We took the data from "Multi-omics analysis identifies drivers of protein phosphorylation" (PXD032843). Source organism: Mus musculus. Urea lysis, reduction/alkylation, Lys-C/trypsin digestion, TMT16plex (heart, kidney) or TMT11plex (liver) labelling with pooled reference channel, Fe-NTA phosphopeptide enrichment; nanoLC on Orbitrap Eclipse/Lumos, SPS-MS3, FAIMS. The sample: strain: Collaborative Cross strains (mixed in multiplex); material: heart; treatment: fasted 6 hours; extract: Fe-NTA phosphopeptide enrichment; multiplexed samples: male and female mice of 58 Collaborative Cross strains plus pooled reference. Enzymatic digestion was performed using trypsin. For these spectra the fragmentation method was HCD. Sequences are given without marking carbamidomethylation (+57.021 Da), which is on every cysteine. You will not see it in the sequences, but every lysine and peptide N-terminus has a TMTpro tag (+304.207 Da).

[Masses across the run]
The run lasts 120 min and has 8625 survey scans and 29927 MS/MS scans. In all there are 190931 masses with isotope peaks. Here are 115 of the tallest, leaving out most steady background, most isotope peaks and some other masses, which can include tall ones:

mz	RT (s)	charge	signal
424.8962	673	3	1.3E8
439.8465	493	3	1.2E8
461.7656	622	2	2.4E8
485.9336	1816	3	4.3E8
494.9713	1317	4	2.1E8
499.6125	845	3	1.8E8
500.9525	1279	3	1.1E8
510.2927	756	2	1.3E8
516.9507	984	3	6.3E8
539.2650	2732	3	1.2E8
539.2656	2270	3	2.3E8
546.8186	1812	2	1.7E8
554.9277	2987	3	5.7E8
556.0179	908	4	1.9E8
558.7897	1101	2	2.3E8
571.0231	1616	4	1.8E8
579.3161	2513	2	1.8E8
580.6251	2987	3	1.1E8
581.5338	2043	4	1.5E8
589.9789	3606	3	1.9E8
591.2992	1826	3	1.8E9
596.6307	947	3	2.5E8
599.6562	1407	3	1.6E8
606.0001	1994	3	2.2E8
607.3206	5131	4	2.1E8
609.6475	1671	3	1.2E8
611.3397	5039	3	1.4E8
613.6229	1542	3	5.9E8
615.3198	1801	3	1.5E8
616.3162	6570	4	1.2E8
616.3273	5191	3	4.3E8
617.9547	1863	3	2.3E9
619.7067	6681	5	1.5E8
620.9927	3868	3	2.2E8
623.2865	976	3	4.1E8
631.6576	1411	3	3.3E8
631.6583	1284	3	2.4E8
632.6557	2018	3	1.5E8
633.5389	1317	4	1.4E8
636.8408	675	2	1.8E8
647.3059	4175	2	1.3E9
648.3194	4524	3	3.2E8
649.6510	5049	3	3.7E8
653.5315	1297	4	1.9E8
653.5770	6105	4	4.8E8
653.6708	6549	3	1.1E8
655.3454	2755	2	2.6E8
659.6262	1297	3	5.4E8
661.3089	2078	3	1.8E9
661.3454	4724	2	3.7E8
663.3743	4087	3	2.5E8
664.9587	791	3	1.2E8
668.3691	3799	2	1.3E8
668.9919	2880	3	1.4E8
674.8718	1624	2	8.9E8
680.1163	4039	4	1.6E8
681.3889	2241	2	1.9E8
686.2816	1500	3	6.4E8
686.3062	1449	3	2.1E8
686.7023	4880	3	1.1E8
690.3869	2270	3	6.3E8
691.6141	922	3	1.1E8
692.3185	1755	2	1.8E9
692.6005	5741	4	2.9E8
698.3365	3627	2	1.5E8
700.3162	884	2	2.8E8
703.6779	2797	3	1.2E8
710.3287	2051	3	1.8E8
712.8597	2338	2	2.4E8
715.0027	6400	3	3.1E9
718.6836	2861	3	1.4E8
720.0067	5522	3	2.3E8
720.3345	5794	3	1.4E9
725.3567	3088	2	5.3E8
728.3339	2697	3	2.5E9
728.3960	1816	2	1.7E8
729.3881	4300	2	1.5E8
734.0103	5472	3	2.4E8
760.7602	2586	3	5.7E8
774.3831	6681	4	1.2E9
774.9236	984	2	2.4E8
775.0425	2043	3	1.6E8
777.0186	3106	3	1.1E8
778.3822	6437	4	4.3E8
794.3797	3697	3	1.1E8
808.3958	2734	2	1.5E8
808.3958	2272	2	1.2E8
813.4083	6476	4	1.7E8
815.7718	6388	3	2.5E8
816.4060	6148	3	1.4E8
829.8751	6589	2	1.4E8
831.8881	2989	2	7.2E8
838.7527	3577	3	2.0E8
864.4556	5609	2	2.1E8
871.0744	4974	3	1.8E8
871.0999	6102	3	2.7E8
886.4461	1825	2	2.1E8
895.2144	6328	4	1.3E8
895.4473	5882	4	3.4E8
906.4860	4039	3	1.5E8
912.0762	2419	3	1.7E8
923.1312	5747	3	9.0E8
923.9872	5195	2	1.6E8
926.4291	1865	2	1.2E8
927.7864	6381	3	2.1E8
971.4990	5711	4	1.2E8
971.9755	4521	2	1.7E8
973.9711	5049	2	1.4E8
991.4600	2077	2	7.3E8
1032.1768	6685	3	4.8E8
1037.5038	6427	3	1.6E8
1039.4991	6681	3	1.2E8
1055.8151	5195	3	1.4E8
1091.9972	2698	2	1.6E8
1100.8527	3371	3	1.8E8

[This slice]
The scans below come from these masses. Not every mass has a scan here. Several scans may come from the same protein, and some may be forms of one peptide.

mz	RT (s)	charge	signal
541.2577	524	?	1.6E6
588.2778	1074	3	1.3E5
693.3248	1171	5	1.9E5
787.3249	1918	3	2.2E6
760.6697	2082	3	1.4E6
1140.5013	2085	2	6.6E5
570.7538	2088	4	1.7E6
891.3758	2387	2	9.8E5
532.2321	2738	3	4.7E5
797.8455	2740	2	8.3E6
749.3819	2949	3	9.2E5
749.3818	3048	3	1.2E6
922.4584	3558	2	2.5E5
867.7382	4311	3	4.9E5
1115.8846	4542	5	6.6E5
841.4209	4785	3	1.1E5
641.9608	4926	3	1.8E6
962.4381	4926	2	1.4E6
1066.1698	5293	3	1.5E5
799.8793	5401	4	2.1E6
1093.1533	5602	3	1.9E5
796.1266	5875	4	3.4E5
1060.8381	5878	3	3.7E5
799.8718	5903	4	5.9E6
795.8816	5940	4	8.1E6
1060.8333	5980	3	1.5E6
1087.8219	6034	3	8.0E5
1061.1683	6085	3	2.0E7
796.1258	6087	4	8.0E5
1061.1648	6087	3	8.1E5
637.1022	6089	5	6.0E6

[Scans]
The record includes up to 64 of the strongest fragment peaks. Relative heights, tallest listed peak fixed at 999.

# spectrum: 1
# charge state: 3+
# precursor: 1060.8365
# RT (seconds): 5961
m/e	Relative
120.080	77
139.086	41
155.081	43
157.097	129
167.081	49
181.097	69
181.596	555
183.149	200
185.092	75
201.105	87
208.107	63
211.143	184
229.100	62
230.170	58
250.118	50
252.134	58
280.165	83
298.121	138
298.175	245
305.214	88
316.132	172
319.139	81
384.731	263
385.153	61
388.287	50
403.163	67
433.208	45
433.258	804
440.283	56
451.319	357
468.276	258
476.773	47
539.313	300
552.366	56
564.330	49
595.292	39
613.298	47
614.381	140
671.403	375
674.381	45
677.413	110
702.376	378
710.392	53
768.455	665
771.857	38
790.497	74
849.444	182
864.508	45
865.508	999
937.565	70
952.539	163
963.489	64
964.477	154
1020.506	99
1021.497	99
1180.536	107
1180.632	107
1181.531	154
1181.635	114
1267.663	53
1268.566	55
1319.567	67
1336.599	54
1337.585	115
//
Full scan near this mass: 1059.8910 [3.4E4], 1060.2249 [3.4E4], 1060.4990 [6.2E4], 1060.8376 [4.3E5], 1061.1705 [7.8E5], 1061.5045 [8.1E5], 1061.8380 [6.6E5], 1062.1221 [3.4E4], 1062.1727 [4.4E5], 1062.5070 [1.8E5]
Hits: {"YAYFNGCSS(ph)PTAPLSPMSPPGYK": "65%", "YAYFNGCS(ph)SPTAPLSPMSPPGYK": "20%", "YAYFNGCSSPT(ph)APLSPMSPPGYK": "5%"}
Peaks accounted for (best match): 120.08 imm. F | 155.08 PG internal | 157.10 SP-CO internal | 167.08 SP-H2O internal | 183.15 PL-CO internal | 185.09 SP internal | 201.11 PM-CO internal | 211.14 PL internal | 229.10 PM internal | 252.13 PPG internal | 280.17 PLS-H2O internal | 298.12 SPM-H2O internal | 298.18 PLS internal | 305.21 tag ion | 316.13 SPM internal | 319.14 FNG internal | 384.73 y4++ | 403.16 SPMS internal | 433.26 y5++ | 440.28 a1 | 451.32 y1 | 468.28 b1 | 476.77 y6++ | 539.31 b2 | 613.30 PLSPMS internal | 614.38 y2 | 671.40 y3 | 674.38 a3 | 702.38 b3 | 768.46 y4 | 849.44 b4 | 865.51 y5 | 952.54 y6 | 963.49 b5 | 1020.51 b6 | 1180.54 b7 | 1180.63 y8 | 1181.53 b7 iso1 | 1181.64 y8 iso1 | 1267.66 y9 | 1336.60 b9-H3PO4

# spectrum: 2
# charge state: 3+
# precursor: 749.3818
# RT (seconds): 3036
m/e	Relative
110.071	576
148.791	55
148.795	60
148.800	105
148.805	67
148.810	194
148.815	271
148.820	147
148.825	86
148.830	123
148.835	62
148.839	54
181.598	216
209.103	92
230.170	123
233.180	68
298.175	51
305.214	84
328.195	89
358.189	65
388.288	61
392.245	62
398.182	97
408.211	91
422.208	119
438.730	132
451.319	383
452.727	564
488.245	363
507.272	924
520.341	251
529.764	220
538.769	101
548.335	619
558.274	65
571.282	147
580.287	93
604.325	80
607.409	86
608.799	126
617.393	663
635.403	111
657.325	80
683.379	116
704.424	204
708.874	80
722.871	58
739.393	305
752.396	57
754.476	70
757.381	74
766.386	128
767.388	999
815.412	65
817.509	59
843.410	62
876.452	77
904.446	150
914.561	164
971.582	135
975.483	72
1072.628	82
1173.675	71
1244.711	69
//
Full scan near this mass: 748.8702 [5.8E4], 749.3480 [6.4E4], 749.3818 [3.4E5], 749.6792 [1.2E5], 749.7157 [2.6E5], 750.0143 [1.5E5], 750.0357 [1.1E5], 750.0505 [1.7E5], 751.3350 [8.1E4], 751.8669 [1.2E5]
Hits: {"SDPYHATTGPLSPS(ph)K": "95%"}
Peaks accounted for: 110.07 imm. H | 209.10 HA internal | 298.18 PLS internal | 305.21 tag ion | 358.19 y3++ | 392.25 b1 | 398.18 PYH internal | 451.32 y1 | 452.73 b5++ | 488.25 b6++ | 507.27 b2 | 520.34 y2-H3PO4 | 529.76 b7-H2O++ | 538.77 b7++ | 580.29 b8-H2O++ | 604.33 b3 | 608.80 b9-H2O++ | 617.39 y3-H3PO4 | 657.33 b10-H2O++ | 704.42 y4-H3PO4 | 722.87 b11++ | 739.39 a4 | 757.38 b12-H2O++ | 766.39 b12++ | 767.39 b4 | 817.51 y5-H3PO4 | 876.45 a5 | 904.45 b5 | 914.56 y6-H3PO4 | 971.58 y7-H3PO4 | 975.48 b6 | 1072.63 y8-H3PO4 | 1173.68 y9-H3PO4 | 1244.71 y10-H3PO4

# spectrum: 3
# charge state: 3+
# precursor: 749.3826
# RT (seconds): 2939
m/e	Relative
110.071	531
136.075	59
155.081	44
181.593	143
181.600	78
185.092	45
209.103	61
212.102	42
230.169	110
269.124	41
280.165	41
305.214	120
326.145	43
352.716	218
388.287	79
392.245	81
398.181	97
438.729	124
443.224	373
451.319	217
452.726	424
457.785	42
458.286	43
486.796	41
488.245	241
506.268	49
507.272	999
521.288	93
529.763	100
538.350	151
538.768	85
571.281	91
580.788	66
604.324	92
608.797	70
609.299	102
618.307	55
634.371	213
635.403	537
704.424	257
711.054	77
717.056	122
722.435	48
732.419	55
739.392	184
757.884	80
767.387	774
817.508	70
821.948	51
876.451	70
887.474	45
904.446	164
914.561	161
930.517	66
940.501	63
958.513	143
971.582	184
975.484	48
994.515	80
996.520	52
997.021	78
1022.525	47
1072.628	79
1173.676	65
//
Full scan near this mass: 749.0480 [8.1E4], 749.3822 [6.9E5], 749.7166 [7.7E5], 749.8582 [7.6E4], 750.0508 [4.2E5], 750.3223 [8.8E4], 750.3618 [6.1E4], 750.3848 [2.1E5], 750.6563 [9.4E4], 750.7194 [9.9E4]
Same precursor as scan 2, but 2 min earlier. A modification may sit on another residue here, which would move the fragments between the two sites. Recurring here: scan 2's b3, b4, b5, b5++, b6, b6++, b7++ and y1.
Hits: {"SDPYHATTGPLS(ph)PSK": "99%"}
Peaks accounted for: 110.07 imm. H | 136.08 imm. Y | 155.08 GP internal | 185.09 PS internal | 209.10 HA internal | 305.21 tag ion | 352.72 y4-H3PO4++ | 392.25 b1 | 398.18 PYH internal | 451.32 y1 | 452.73 b5++ | 457.79 y6-H3PO4++ | 458.29 y6-H3PO4++ iso1 | 488.25 b6++ | 507.27 b2 | 529.76 b7-H2O++ | 538.35 y2 | 538.77 b7++ | 604.32 b3 | 608.80 b9-H2O++ | 609.30 b9-H2O++ iso1 | 635.40 y3 | 704.42 y4-H3PO4 | 739.39 a4 | 767.39 b4 | 817.51 y5-H3PO4 | 876.45 a5 | 904.45 b5 | 914.56 y6-H3PO4 | 971.58 y7-H3PO4 | 975.48 b6 | 1072.63 y8-H3PO4 | 1173.68 y9-H3PO4

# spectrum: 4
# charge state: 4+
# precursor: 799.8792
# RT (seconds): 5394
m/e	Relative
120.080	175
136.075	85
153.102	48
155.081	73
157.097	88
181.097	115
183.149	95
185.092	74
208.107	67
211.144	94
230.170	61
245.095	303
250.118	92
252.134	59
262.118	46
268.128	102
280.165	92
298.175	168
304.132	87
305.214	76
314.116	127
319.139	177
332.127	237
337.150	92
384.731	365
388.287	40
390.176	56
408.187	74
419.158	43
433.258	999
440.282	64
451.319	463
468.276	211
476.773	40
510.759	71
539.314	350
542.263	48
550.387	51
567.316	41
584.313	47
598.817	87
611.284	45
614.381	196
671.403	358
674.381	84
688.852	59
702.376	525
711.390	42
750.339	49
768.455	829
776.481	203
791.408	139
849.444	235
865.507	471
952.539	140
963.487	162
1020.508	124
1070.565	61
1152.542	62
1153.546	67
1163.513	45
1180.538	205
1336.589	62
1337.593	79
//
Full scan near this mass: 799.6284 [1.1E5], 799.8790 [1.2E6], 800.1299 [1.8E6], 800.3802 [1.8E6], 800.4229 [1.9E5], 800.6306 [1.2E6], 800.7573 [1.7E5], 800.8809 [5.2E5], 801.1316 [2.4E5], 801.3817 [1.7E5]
Hits: {"YAYFNGCSS(ph)PTAPLSPM(ox)SPPGYK": "50%", "YAYFNGCSSPTAPLS(ph)PM(ox)SPPGYK": "35%", "YAYFNGCS(ph)SPTAPLSPM(ox)SPPGYK": "10%", "YAYFNGCSSPT(ph)APLSPM(ox)SPPGYK": "5%"}
Peaks accounted for (best match): 120.08 imm. F | 136.08 imm. Y | 155.08 PG internal | 157.10 SP-CO internal | 183.15 PL-CO internal | 185.09 SP internal | 211.14 PL internal | 245.10 PM(ox) internal | 252.13 PPG internal | 262.12 FN internal | 280.17 PLS-H2O internal | 298.18 PLS internal | 305.21 tag ion | 314.12 SPM(ox)-H2O internal | 319.14 FNG internal | 332.13 SPM(ox) internal | 384.73 y4++ | 419.16 SPM(ox)S internal | 433.26 y5++ | 440.28 a1 | 451.32 y1 | 468.28 b1 | 476.77 y6++ | 539.31 b2 | 542.26 PLSPM(ox) internal | 567.32 PTAPLS internal | 598.82 y8++ | 614.38 y2 | 671.40 y3 | 674.38 a3 | 702.38 b3 | 768.46 y4 | 849.44 b4 | 865.51 y5 | 952.54 y6 | 963.49 b5 | 1020.51 b6 | 1152.54 a7 | 1153.55 a7 iso1 | 1163.51 b7-NH3 | 1180.54 b7 | 1336.59 b9-H3PO4 | 1337.59 b9-H3PO4 iso1

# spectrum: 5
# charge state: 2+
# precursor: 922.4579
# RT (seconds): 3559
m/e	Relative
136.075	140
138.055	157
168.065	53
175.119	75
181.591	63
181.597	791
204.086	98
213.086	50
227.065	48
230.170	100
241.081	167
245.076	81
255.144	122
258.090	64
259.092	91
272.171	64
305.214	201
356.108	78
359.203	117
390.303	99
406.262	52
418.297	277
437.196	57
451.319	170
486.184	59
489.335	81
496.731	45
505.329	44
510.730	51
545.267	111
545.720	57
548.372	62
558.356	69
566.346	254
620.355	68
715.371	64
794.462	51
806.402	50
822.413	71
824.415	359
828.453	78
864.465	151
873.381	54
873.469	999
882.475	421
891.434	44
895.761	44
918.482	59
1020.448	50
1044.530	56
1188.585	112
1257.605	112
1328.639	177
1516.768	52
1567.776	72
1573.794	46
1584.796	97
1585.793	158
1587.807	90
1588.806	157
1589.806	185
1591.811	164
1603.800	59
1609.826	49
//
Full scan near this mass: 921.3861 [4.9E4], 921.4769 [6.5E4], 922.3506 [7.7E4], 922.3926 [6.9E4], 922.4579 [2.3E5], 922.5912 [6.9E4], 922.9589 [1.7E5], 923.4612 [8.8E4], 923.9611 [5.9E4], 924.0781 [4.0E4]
Hits: {"LAS(ph)GSSELAVGESPR": "95%"}
Peaks accounted for: 175.12 y1 | 255.14 y2-NH3 | 272.17 y2 | 305.21 tag ion | 359.20 y3 | 390.30 a1 | 418.30 b1 | 489.34 b2 | 545.27 y5 | 558.36 b3-H3PO4 | 715.37 y7 | 828.45 y8 | 873.47 prec-H3PO4++ | 918.48 b7-H3PO4 | 1044.53 y10 | 1188.59 y12 | 1257.61 y13-H3PO4 | 1328.64 y14-H3PO4

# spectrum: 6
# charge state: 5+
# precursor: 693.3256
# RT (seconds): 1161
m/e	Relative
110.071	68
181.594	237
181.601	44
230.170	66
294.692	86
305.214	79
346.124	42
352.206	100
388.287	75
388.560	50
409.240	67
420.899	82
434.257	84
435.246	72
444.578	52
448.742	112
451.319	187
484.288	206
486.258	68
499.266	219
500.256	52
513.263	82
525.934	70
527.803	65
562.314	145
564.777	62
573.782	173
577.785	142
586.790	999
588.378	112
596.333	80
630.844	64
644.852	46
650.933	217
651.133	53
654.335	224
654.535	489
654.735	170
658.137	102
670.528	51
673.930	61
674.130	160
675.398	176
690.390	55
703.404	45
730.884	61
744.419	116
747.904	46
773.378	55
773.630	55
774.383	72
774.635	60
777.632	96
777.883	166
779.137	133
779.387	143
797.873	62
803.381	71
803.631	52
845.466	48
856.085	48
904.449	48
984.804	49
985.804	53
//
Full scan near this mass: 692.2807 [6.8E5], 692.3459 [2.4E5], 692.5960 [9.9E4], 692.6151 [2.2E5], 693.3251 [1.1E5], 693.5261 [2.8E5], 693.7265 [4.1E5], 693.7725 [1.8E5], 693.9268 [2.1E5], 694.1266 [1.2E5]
Hits: no confident match

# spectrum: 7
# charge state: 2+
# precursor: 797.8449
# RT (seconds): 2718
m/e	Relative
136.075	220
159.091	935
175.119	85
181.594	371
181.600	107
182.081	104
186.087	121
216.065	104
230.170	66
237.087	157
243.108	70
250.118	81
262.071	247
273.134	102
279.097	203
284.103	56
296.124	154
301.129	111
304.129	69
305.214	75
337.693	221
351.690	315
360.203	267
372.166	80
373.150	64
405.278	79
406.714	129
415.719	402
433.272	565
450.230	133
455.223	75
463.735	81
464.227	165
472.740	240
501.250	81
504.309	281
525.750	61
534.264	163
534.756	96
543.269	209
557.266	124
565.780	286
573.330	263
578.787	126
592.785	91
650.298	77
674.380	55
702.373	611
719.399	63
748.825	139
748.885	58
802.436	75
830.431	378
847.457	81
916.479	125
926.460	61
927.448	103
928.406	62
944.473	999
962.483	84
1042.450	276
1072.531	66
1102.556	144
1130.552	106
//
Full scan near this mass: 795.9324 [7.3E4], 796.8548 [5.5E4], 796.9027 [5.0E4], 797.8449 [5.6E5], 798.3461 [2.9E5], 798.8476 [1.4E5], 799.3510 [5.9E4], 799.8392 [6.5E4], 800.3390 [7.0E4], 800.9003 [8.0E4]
Hits: {"QAS(ph)EQNWANY": "99%"}
Peaks accounted for: 136.08 imm. Y | 159.09 imm. W | 182.08 y1 | 186.09 AN internal | 243.11 QN internal | 273.13 NW-CO internal | 279.10 y2-NH3 | 296.12 y2 | 301.13 NW internal | 305.21 tag ion | 372.17 NWA internal | 405.28 a1 | 433.27 b1 | 504.31 b2 | 573.33 b3-H3PO4 | 702.37 b4-H3PO4 | 830.43 b5-H3PO4 | 928.41 b5 | 944.47 b6-H3PO4 | 1042.45 b6 | 1130.55 b7-H3PO4

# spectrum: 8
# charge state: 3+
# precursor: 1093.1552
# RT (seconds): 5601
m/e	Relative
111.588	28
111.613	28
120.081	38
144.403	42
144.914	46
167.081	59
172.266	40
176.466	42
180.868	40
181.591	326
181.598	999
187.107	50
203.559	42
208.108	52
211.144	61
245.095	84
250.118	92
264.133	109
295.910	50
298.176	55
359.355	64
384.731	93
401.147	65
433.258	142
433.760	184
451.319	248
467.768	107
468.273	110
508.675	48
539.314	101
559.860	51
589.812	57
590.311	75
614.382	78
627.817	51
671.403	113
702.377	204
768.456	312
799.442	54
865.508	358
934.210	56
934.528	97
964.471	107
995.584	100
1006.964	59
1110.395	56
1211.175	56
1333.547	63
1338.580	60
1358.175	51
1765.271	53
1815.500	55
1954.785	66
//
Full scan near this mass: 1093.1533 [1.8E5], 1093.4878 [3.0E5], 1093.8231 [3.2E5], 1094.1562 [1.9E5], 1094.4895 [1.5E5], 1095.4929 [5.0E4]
Hits: {"YAYFNGCSSPTAPLS(ph)PM(ox)S(ph)PPGYK as its M+1 isotope": "35%", "YAYFN(deam)GCS(ph)S(ph)PTAPLSPM(ox)SPPGYK": "25%", "YAYFNGCSS(ph)PTAPLSPM(ox)S(ph)PPGYK as its M+1 isotope": "20%", "YAYFNGCS(ph)SPTAPLSPM(ox)S(ph)PPGYK as its M+1 isotope": "5%"}
Peaks accounted for (best match): 120.08 imm. F | 384.73 y4++ | 433.26 y5++ | 433.76 y5++ iso1 | 451.32 y1 | 467.77 y6-H3PO4++ | 468.27 b1 | 539.31 b2 | 589.81 y8-H3PO4++ | 590.31 y8-H3PO4++ iso1 | 614.38 y2 | 671.40 y3 | 702.38 b3 | 768.46 y4 | 865.51 y5 | 934.53 y6-H3PO4

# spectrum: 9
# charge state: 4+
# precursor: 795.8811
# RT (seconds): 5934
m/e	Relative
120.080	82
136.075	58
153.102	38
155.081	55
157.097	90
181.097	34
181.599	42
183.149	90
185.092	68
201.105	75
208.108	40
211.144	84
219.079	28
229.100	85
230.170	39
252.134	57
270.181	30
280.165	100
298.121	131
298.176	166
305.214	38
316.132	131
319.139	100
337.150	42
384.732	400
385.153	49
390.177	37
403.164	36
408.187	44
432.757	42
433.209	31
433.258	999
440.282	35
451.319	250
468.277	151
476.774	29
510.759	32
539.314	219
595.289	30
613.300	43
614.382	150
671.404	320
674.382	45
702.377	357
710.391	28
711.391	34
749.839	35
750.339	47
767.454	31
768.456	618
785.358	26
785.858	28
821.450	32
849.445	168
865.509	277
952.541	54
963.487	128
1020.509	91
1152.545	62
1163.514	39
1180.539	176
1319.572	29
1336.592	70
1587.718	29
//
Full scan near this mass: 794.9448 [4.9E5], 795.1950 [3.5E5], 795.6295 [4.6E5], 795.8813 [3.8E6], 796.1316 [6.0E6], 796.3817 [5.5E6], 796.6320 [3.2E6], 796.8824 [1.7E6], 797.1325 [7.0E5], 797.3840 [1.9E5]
Hits: {"YAYFNGCSS(ph)PTAPLSPMSPPGYK": "50%", "YAYFNGCSSPTAPLS(ph)PMSPPGYK": "35%", "YAYFNGCS(ph)SPTAPLSPMSPPGYK": "10%"}
Peaks accounted for (best match): 120.08 imm. F | 136.08 imm. Y | 155.08 PG internal | 157.10 SP-CO internal | 183.15 PL-CO internal | 185.09 SP internal | 201.11 PM-CO internal | 211.14 PL internal | 219.08 MS internal | 229.10 PM internal | 252.13 PPG internal | 280.17 PLS-H2O internal | 298.12 SPM-H2O internal | 298.18 PLS internal | 305.21 tag ion | 316.13 SPM internal | 319.14 FNG internal | 384.73 y4++ | 403.16 SPMS internal | 433.26 y5++ | 440.28 a1 | 451.32 y1 | 468.28 b1 | 476.77 y6++ | 539.31 b2 | 613.30 PLSPMS internal | 614.38 y2 | 671.40 y3 | 674.38 a3 | 702.38 b3 | 768.46 y4 | 821.45 a4 | 849.45 b4 | 865.51 y5 | 952.54 y6 | 963.49 b5 | 1020.51 b6 | 1152.55 a7 | 1163.51 b7-NH3 | 1180.54 b7 | 1336.59 b9-H3PO4

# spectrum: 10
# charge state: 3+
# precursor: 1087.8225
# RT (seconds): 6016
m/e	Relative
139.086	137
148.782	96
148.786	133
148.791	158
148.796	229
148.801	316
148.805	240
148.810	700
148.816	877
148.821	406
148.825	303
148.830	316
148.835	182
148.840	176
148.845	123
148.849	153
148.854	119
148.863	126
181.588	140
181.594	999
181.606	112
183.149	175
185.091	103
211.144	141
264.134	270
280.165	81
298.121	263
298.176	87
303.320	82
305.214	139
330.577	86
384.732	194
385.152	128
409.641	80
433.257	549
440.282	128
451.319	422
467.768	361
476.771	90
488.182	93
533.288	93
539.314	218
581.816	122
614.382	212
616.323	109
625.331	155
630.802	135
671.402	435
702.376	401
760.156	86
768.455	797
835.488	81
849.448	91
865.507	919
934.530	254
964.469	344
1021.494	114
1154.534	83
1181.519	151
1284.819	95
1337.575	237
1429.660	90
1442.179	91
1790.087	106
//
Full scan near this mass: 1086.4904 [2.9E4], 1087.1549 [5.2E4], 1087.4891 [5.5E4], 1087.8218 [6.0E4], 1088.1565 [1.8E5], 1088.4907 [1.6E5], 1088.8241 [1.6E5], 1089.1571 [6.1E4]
Hits: {"YAYFN(deam)GCS(ph)SPTAPLSPMS(ph)PPGYK": "90%"}
Peaks accounted for: 183.15 PL-CO internal | 185.09 SP internal | 211.14 PL internal | 280.17 PLS-H2O internal | 298.18 PLS internal | 305.21 tag ion | 384.73 y4++ | 433.26 y5++ | 440.28 a1 | 451.32 y1 | 467.77 y6-H3PO4++ | 533.29 y7-H3PO4++ | 539.31 b2 | 581.82 y8-H3PO4++ | 614.38 y2 | 625.33 y9-H3PO4++ | 630.80 y8++ | 671.40 y3 | 702.38 b3 | 768.46 y4 | 849.45 b4 | 865.51 y5 | 934.53 y6-H3PO4 | 964.47 b5 | 1021.49 b6 | 1181.52 b7 | 1337.58 b9-H3PO4

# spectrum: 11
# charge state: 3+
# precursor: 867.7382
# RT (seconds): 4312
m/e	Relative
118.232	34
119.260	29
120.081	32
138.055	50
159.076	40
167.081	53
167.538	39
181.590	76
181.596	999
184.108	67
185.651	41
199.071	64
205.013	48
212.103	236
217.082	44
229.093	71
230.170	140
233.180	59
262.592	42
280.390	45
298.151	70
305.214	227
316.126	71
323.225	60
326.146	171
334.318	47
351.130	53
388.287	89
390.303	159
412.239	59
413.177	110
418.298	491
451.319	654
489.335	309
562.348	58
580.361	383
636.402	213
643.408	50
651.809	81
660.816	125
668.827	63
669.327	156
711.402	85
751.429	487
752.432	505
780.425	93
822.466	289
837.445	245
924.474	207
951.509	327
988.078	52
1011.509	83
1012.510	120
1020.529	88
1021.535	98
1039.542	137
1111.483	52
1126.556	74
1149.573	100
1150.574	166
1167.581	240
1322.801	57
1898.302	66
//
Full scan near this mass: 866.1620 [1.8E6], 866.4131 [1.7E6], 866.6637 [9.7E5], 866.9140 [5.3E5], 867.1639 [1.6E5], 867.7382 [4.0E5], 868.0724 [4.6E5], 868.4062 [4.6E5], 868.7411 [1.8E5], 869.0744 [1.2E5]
Hits: {"IAFDAESEPNNSSGS(ph)MEK": "95%"}
Peaks accounted for: 120.08 imm. F | 184.11 PN-CO internal | 199.07 ES-H2O internal | 212.10 PN internal | 217.08 ES internal | 229.09 NN internal | 305.21 tag ion | 316.13 NNS internal | 326.15 PNN internal | 390.30 a1 | 413.18 PNNS internal | 418.30 b1 | 451.32 y1 | 489.34 b2 | 562.35 y2-H2O | 580.36 y2 | 636.40 b3 | 668.83 y10-H3PO4++ | 711.40 y3 | 751.43 b4 | 780.43 y4-H3PO4 | 822.47 b5 | 837.45 y5-H3PO4 | 924.47 y6-H3PO4 | 951.51 b6 | 1011.51 y7-H3PO4 | 1020.53 b7-H2O | 1021.54 b7-H2O iso1 | 1149.57 b8-H2O | 1167.58 b8

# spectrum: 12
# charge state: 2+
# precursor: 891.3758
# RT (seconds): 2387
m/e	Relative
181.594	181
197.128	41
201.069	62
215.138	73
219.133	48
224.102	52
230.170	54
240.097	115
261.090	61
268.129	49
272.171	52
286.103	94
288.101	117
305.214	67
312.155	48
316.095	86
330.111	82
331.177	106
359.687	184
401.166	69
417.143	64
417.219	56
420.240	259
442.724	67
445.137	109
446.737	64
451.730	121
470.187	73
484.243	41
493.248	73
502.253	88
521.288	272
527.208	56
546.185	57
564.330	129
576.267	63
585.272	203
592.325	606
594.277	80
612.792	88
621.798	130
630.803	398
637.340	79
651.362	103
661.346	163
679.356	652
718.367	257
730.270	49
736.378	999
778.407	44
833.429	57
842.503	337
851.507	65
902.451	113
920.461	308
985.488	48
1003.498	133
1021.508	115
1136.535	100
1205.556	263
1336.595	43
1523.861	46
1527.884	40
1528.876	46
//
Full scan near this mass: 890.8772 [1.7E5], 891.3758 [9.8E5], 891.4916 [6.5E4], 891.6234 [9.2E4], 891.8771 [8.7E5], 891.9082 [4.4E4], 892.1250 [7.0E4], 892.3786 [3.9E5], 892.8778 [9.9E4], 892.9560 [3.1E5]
Hits: {"DTASGPSTDS(ph)MELS": "98%"}
Peaks accounted for: 219.13 y2 | 261.09 ME internal | 305.21 tag ion | 401.17 PSTD internal | 420.24 b1 | 521.29 b2 | 564.33 a3 | 592.33 b3 | 651.36 a4 | 661.35 b4-H2O | 679.36 b4 | 718.37 b5-H2O | 736.38 b5 | 833.43 b6 | 902.45 b7-H2O | 920.46 b7 | 1003.50 b8-H2O | 1021.51 b8 | 1136.54 b9 | 1205.56 b10-H3PO4 | 1336.60 b11-H3PO4

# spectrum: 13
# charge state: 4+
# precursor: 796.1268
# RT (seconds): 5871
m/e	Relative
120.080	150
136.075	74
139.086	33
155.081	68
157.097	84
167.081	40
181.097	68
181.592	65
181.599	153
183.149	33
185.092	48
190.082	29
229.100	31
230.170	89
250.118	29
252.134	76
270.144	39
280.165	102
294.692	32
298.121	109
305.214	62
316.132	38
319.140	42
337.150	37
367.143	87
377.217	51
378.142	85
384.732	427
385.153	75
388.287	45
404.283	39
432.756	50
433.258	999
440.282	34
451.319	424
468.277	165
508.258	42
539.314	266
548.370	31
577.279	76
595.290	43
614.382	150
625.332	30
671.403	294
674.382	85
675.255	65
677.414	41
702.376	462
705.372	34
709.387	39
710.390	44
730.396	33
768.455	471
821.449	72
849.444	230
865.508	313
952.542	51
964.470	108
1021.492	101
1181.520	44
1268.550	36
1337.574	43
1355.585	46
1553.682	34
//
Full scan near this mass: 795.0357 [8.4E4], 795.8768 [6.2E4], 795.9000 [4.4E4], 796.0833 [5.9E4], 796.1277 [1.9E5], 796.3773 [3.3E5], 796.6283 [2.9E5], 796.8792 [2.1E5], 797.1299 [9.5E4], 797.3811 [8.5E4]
Compared with scan 10, this peptide measures about 79.97 Da lighter. The peaks in common include that scan's b7, y1, y2, y3, y4, y4++, y5 and y5++.
Hits: {"YAYFN(deam)GCSSPT(ph)APLSPMSPPGYK": "90%"}
Peaks accounted for: 120.08 imm. F | 136.08 imm. Y | 155.08 PG internal | 157.10 SP-CO internal | 167.08 SP-H2O internal | 185.09 SP internal | 229.10 PM internal | 252.13 PPG internal | 298.12 SPM-H2O internal | 305.21 tag ion | 316.13 SPM internal | 384.73 y4++ | 433.26 y5++ | 440.28 a1 | 451.32 y1 | 468.28 b1 | 539.31 b2 | 614.38 y2 | 625.33 y9-H2O++ | 671.40 y3 | 674.38 a3 | 702.38 b3 | 730.40 y11-H2O++ | 768.46 y4 | 821.45 a4 | 849.44 b4 | 865.51 y5 | 952.54 y6 | 964.47 b5 | 1021.49 b6 | 1181.52 b7 | 1268.55 b8 | 1337.57 b9-H2O | 1355.59 b9

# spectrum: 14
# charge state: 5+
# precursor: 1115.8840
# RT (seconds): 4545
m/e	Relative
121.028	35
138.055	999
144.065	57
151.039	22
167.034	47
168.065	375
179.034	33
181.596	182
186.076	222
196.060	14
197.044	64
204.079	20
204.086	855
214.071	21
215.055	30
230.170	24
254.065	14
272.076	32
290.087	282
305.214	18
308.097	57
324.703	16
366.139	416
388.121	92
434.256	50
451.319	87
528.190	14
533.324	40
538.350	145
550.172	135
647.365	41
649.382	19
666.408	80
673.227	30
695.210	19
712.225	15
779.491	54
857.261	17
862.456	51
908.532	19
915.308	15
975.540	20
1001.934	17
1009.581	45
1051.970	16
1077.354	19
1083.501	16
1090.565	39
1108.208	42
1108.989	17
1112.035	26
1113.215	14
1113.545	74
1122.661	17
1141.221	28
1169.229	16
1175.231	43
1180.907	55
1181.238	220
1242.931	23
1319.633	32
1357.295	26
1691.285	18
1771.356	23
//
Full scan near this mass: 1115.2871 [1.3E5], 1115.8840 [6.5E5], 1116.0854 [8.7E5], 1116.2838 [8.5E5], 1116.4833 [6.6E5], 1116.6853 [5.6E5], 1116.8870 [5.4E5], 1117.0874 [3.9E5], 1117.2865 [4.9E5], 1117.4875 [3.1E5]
Hits: none found

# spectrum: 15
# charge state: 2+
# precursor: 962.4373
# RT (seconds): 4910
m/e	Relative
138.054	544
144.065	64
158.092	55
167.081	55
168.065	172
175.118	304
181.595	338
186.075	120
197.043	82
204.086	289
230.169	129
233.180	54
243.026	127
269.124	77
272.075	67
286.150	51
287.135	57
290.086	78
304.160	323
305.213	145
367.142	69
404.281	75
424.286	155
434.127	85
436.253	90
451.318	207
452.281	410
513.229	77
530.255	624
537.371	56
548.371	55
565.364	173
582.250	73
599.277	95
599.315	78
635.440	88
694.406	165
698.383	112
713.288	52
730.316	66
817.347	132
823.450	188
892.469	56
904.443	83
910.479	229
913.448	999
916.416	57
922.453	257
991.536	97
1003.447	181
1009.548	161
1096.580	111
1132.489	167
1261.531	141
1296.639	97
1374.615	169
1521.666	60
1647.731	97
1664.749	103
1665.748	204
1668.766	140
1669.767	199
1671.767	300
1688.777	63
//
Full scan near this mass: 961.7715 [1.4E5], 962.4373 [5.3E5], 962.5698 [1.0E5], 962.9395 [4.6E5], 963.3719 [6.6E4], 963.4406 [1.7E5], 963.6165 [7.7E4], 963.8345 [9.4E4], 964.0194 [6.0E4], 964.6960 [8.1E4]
Hits: {"FLEESVSMS(ph)PEER": "99%"}
Peaks accounted for: 158.09 y1-NH3 | 175.12 y1 | 286.15 y2-H2O | 287.14 y2-NH3 | 304.16 y2 | 305.21 tag ion | 424.29 a1 | 452.28 b1 | 513.23 y4-NH3 | 530.26 y4 | 537.37 a2 | 565.36 b2 | 599.28 y5-H3PO4 | 694.41 b3 | 730.32 y6-H3PO4 | 817.35 y7-H3PO4 | 823.45 b4 | 892.47 b5-H2O | 910.48 b5 | 913.45 prec-H3PO4++ | 916.42 y8-H3PO4 | 991.54 b6-H2O | 1003.45 y9-H3PO4 | 1009.55 b6 | 1096.58 b7 | 1132.49 y10-H3PO4 | 1261.53 y11-H3PO4 | 1296.64 b9-H3PO4 | 1374.62 y12-H3PO4

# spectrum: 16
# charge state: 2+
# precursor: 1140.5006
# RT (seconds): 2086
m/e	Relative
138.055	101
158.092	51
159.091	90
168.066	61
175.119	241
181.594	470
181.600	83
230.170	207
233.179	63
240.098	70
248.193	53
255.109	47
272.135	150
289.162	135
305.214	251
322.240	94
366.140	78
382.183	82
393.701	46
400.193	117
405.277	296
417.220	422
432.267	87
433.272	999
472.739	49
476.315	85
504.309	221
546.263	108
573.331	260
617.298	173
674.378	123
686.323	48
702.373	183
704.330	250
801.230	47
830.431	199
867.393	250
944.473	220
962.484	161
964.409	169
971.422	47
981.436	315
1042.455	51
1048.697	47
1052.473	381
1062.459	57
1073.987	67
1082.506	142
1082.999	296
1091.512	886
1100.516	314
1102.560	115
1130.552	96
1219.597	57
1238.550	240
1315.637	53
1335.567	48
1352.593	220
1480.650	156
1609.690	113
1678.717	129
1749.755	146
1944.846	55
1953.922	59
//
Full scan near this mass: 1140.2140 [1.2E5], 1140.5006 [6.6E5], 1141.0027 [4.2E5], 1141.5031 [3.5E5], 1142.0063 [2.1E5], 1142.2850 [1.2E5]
Relative to scan 7, the neutral mass is about 685.31 Da heavier. The peaks in common include that scan's b1, b2 and b6. Shifted by that mass: that scan's y1 to 867.39 (y7 here), y2 to 981.44 (y8 here).
Hits: {"QAS(ph)EQNWANYSAEQNR": "99%"}
Peaks accounted for: 158.09 y1-NH3 | 159.09 imm. W | 175.12 y1 | 272.14 y2-NH3 | 289.16 y2 | 305.21 tag ion | 400.19 y3-NH3 | 405.28 a1 | 417.22 y3 | 433.27 b1 | 476.32 a2 | 504.31 b2 | 546.26 y4 | 573.33 b3-H3PO4 | 617.30 y5 | 686.32 y6-H2O | 702.37 b4-H3PO4 | 704.33 y6 | 830.43 b5-H3PO4 | 867.39 y7 | 944.47 b6-H3PO4 | 964.41 y8-NH3 | 981.44 y8 | 1042.46 b6 | 1052.47 y9 | 1091.51 prec-H3PO4++ | 1130.55 b7-H3PO4 | 1238.55 y10 | 1315.64 b9-H3PO4 | 1335.57 y11-NH3 | 1352.59 y11 | 1480.65 y12 | 1609.69 y13 | 1678.72 y14-H3PO4 | 1749.76 y15-H3PO4

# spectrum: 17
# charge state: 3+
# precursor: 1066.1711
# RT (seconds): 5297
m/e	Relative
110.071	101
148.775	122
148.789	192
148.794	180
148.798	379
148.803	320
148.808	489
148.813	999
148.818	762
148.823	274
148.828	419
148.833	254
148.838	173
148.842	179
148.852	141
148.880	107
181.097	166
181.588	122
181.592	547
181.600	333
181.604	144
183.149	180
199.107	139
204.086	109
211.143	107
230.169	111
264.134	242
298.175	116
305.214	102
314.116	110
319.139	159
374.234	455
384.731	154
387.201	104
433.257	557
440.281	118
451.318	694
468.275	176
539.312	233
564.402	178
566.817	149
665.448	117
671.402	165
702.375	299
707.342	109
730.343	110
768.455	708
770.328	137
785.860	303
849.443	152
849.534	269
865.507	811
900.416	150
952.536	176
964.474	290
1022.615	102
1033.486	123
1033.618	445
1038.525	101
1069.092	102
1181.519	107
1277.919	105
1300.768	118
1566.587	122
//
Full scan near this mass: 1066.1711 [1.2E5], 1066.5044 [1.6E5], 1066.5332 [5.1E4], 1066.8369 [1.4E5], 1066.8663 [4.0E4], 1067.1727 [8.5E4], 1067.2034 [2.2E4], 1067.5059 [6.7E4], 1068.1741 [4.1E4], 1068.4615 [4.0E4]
Hits: {"YAYFNGCSSPTAPLS(ph)PM(ox)SPPGYK": "45%", "YAYFNGCSS(ph)PTAPLSPM(ox)SPPGYK": "30%", "YAYFNGCS(ph)SPTAPLSPM(ox)SPPGYK": "10%"}
Peaks accounted for (best match): 305.21 tag ion | 319.14 FNG internal | 384.73 y4++ | 433.26 y5++ | 440.28 a1 | 451.32 y1 | 468.28 b1 | 539.31 b2 | 671.40 y3 | 702.38 b3 | 730.34 y10-NH3++ | 768.46 y4 | 849.44 b4 | 865.51 y5 | 952.54 y6

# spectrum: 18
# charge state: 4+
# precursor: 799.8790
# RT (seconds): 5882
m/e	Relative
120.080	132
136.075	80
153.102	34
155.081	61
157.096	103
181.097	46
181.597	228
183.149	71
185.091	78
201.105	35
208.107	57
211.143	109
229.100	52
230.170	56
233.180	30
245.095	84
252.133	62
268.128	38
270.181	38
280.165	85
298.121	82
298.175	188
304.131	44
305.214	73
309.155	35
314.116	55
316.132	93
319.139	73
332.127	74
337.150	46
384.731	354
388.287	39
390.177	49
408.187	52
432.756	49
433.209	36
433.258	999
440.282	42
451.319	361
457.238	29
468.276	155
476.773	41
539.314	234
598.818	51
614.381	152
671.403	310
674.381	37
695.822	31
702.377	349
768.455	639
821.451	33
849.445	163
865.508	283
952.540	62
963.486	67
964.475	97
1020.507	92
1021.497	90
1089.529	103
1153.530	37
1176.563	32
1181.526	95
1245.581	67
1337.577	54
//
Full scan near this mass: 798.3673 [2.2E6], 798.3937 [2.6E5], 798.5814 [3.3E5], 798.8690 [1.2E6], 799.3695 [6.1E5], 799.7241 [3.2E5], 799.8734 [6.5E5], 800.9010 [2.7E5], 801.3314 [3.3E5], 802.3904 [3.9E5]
Relative to scan 13, the neutral mass is about 15.01 Da heavier. Shared peaks include scan 13's y1, y2, y3, y4, y4++, y5, y5++ and y6.
Hits: {"YAYFNGCSSPTAPLS(ph)PM(ox)SPPGYK": "55%", "YAYFNGCSS(ph)PTAPLSPM(ox)SPPGYK": "25%", "YAYFNGCSSPT(ph)APLSPM(ox)SPPGYK": "10%", "YAYFNGCS(ph)SPTAPLSPM(ox)SPPGYK": "5%"}
Peaks accounted for (best match): 120.08 imm. F | 136.08 imm. Y | 155.08 PG internal | 157.10 SP-CO internal | 183.15 PL-CO internal | 185.09 SP internal | 211.14 PL internal | 245.10 PM(ox) internal | 252.13 PPG internal | 305.21 tag ion | 314.12 PM(ox)S-H2O internal | 319.14 FNG internal | 332.13 PM(ox)S internal | 384.73 y4++ | 433.26 y5++ | 440.28 a1 | 451.32 y1 | 468.28 b1 | 476.77 y6++ | 539.31 b2 | 598.82 y8++ | 614.38 y2 | 671.40 y3 | 674.38 a3 | 702.38 b3 | 768.46 y4 | 821.45 a4 | 849.45 b4 | 865.51 y5 | 952.54 y6 | 963.49 b5 | 1020.51 b6 | 1337.58 b9-NH3

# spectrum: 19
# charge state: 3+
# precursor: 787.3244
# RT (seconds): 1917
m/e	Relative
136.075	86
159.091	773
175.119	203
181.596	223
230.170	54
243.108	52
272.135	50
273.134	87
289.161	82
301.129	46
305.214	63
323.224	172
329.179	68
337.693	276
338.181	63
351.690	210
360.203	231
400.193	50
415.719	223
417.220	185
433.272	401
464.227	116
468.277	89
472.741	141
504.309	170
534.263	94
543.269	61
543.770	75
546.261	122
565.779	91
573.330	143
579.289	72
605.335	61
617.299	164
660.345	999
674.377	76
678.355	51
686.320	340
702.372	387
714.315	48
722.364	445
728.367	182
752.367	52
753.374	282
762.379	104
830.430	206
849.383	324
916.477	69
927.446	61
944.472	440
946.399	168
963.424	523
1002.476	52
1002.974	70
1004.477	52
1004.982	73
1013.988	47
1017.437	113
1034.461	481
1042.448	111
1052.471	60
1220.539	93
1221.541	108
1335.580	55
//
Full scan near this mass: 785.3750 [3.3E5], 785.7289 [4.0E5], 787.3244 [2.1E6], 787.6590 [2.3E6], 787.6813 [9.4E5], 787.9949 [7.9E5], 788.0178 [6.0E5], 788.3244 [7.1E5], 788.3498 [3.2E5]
Against scan 16, this peptide measures about 79.96 Da heavier. Shared peaks include scan 16's b1, b2, b6, y1, y2, y3, y4 and y5.
Hits: {"QAS(ph)EQNWANYS(ph)AEQNR": "99%"}
Peaks accounted for: 136.08 imm. Y | 159.09 imm. W | 175.12 y1 | 243.11 QN internal | 272.14 y2-NH3 | 273.13 NW-CO internal | 289.16 y2 | 301.13 NW internal | 305.21 tag ion | 400.19 y3-NH3 | 417.22 y3 | 433.27 b1 | 504.31 b2 | 546.26 y4 | 573.33 b3-H3PO4 | 617.30 y5 | 686.32 y6-H3PO4 | 702.37 b4-H3PO4 | 830.43 b5-H3PO4 | 849.38 y7-H3PO4 | 944.47 b6-H3PO4 | 963.42 y8-H3PO4 | 1034.46 y9-H3PO4 | 1042.45 b6 | 1220.54 y10-H3PO4 | 1221.54 y10-H3PO4 iso1

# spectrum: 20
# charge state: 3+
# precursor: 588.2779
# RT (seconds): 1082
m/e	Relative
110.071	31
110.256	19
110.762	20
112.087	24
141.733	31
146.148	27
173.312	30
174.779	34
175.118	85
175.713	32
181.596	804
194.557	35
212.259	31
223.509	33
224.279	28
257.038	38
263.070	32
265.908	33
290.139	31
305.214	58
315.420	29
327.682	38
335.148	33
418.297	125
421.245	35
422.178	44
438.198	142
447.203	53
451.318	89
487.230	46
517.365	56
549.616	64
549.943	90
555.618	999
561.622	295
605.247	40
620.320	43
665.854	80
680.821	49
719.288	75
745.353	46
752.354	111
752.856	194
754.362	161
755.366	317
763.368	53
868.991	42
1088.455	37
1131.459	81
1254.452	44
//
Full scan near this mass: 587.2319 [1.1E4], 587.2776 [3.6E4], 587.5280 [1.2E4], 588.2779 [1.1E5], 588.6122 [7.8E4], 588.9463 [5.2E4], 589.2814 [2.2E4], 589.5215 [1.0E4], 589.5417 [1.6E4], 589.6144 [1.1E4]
Hits: {"LVTGDRNNS(ph)SCR": "85%", "LVTGDRNNSS(ph)CR": "10%"}
Peaks accounted for (best match): 112.09 imm. R-NH3 | 175.12 y1 | 305.21 tag ion | 335.15 y2 | 418.30 b1 | 422.18 y3 | 438.20 y7-H3PO4++ | 517.37 b2 | 555.62 prec-H3PO4+++ | 605.25 y5-H3PO4 | 665.85 b10-H3PO4++ | 719.29 y6-H3PO4

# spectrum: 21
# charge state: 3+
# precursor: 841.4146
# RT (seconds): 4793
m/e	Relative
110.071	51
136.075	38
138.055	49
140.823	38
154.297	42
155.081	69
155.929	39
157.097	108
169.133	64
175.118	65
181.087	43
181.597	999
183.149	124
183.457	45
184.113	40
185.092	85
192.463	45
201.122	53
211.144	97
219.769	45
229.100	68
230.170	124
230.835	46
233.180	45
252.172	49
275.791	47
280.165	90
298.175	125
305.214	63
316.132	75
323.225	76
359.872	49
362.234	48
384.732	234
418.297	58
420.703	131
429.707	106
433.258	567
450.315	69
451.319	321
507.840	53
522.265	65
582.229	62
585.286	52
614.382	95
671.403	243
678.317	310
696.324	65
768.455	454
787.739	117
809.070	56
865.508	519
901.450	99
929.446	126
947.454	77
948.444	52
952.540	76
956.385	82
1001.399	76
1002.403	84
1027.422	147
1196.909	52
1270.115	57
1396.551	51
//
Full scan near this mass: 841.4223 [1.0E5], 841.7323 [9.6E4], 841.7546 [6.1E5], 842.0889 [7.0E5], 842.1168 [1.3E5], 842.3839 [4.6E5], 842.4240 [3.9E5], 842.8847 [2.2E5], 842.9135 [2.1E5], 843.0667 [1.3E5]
Relative to scan 13, the neutral mass is about 659.26 Da lighter. Recurring here: scan 13's y1, y2, y3, y4, y4++, y5, y5++ and y6. Shifted by that mass: scan 13's b6 to 362.23 (b1 here), b7 to 522.27 (b2 here).
Hits: {"GCSS(ph)PTAPLSPMSPPGYK": "75%", "GCS(ph)SPTAPLSPMSPPGYK": "15%"}
Peaks accounted for (best match): 136.08 imm. Y | 155.08 PG internal | 157.10 SP-CO internal | 183.15 PL-CO internal | 185.09 SP internal | 201.12 LS internal | 211.14 PL internal | 229.10 PM internal | 280.17 PLS-H2O internal | 298.18 PLS internal | 305.21 tag ion | 316.13 SPM internal | 362.23 b1 | 384.73 y4++ | 433.26 y5++ | 451.32 y1 | 522.27 b2 | 614.38 y2 | 671.40 y3 | 678.32 b4-H3PO4 | 768.46 y4 | 865.51 y5 | 947.45 b7-H3PO4 | 952.54 y6 | 956.39 b6-H2O | 1027.42 b7-H2O

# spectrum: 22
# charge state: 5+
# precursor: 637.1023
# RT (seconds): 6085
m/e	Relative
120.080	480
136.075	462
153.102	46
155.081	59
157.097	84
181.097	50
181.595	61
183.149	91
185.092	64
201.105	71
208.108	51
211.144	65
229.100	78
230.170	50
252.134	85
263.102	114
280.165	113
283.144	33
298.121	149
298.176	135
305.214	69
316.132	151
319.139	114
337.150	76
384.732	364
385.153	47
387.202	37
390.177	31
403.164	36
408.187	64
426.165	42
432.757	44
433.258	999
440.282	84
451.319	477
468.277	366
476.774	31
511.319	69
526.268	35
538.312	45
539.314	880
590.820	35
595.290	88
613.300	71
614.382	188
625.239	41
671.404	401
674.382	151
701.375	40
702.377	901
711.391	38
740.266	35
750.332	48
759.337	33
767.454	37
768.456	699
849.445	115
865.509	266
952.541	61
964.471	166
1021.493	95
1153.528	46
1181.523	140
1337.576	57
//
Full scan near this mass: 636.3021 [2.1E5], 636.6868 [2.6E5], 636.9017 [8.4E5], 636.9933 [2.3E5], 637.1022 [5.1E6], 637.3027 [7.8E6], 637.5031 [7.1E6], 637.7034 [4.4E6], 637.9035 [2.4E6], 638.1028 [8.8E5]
Same neutral mass as scan 13, at another charge, but 4 min later. A modification may sit on another residue here, which would move the fragments between the two sites. The peaks in common include that scan's y1, y2, y3, y4, y4++, y5, y5++ and y6.
Hits: {"YAYFN(deam)GCS(ph)SPTAPLSPMSPPGYK": "90%"}
Peaks accounted for: 120.08 imm. F | 136.08 imm. Y | 155.08 PG internal | 157.10 SP-CO internal | 183.15 PL-CO internal | 185.09 SP internal | 201.11 PM-CO internal | 211.14 PL internal | 229.10 PM internal | 252.13 PPG internal | 263.10 FN(deam) internal | 280.17 PLS-H2O internal | 298.12 SPM-H2O internal | 298.18 PLS internal | 305.21 tag ion | 316.13 SPM internal | 384.73 y4++ | 403.16 SPMS internal | 426.17 YFN(deam) internal | 433.26 y5++ | 440.28 a1 | 451.32 y1 | 468.28 b1 | 476.77 y6++ | 511.32 a2 | 526.27 PLSPM internal | 539.31 b2 | 590.82 y8++ | 613.30 PLSPMS internal | 614.38 y2 | 671.40 y3 | 674.38 a3 | 702.38 b3 | 768.46 y4 | 849.45 b4 | 865.51 y5 | 952.54 y6 | 964.47 b5 | 1021.49 b6 | 1153.53 a7 | 1181.52 b7 | 1337.58 b9-H3PO4

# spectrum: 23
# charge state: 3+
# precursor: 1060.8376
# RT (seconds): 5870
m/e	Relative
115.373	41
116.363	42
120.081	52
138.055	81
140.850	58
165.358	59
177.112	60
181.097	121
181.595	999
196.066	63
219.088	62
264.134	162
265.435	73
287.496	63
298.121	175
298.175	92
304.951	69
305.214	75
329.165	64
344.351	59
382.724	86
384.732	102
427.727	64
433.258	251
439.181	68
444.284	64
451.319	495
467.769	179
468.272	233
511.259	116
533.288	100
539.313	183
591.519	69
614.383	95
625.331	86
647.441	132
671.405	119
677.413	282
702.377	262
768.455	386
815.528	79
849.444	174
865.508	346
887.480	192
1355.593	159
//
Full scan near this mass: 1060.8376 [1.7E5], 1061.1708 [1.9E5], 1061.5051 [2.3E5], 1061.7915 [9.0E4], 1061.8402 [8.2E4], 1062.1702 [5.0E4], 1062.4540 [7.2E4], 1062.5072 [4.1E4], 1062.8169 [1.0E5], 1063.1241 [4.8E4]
Compared with scan 22, this peptide measures about 0.98 Da lighter. Shared peaks include that scan's b4, y1, y2, y3, y4, y4++, y5 and y5++.
Hits: {"YAYFNGCSSPTAPLSPMS(ph)PPGYK": "80%", "YAYFNGCSSPTAPLS(ph)PMSPPGYK": "15%"}
Peaks accounted for (best match): 120.08 imm. F | 298.18 PLS internal | 305.21 tag ion | 384.73 y4++ | 433.26 y5++ | 451.32 y1 | 467.77 y6-H3PO4++ | 533.29 y7-H3PO4++ | 539.31 b2 | 614.38 y2 | 625.33 y9-H3PO4++ | 671.41 y3 | 702.38 b3 | 768.46 y4 | 849.44 b4 | 865.51 y5

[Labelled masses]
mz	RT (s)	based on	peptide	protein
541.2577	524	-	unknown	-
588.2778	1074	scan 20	LVTGDRNNS(ph)SCR (site uncertain)	Gja1
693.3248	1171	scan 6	unknown	-
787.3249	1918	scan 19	QAS(ph)EQNWANYS(ph)AEQNR	Gja1
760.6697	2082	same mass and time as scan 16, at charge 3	QAS(ph)EQNWANYSAEQNR	Gja1
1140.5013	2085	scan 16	QAS(ph)EQNWANYSAEQNR	Gja1
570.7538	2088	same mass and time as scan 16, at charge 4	QAS(ph)EQNWANYSAEQNR	Gja1
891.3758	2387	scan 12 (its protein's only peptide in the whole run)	DTASGPSTDS(ph)MELS	Cand2 (rests on one peptide)
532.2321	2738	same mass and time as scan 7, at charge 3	QAS(ph)EQNWANY	Gja1
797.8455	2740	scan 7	QAS(ph)EQNWANY	Gja1
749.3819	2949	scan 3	SDPYHATTGPLS(ph)PSK	Gja1
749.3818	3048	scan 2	SDPYHATTGPLSPS(ph)K	Gja1
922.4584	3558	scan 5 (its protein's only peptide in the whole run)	LAS(ph)GSSELAVGESPR	Snx7 (rests on one peptide)
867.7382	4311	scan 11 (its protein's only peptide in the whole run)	IAFDAESEPNNSSGS(ph)MEK	Elmo1 (rests on one peptide)
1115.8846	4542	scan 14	unknown	-
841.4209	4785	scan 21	GCSS(ph)PTAPLSPMSPPGYK (site uncertain)	Gja1
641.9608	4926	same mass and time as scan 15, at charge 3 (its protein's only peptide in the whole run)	FLEESVSMS(ph)PEER	Uchl3 (or a close relative) (rests on one peptide)
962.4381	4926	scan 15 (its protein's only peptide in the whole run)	FLEESVSMS(ph)PEER	Uchl3 (or a close relative) (rests on one peptide)
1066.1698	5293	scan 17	YAYFNGCSSPTAPLS(ph)PM(ox)SPPGYK (site uncertain)	Gja1
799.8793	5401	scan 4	YAYFNGCSS(ph)PTAPLSPM(ox)SPPGYK (site uncertain)	Gja1
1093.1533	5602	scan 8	YAYFNGCSSPTAPLS(ph)PM(ox)S(ph)PPGYK as its M+1 isotope (modification uncertain)	Gja1
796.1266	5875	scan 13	YAYFN(deam)GCSSPT(ph)APLSPMSPPGYK	Gja1
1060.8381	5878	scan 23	YAYFNGCSSPTAPLSPMS(ph)PPGYK (site uncertain)	Gja1
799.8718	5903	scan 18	YAYFNGCSSPTAPLS(ph)PM(ox)SPPGYK (site uncertain)	Gja1
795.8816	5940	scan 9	YAYFNGCSS(ph)PTAPLSPMSPPGYK (site uncertain)	Gja1
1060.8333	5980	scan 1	YAYFNGCSS(ph)PTAPLSPMSPPGYK (site uncertain)	Gja1
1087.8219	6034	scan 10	YAYFN(deam)GCS(ph)SPTAPLSPMS(ph)PPGYK	Gja1
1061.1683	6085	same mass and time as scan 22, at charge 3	YAYFN(deam)GCS(ph)SPTAPLSPMSPPGYK	Gja1
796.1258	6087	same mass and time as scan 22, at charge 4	YAYFN(deam)GCS(ph)SPTAPLSPMSPPGYK	Gja1
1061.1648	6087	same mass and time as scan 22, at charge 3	YAYFN(deam)GCS(ph)SPTAPLSPMSPPGYK	Gja1
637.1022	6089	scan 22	YAYFN(deam)GCS(ph)SPTAPLSPMSPPGYK	Gja1

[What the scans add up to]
- Scans 1, 2, 3, 4, 7, 8, 9, 10, 13, 16, 17, 18, 19, 20, 21, 22 and 23: 6 peptides of Gap junction alpha-1 protein (Gja1, P23242). These scans cover residues 244-258, 265-299 and 304-319 of its 382 residues.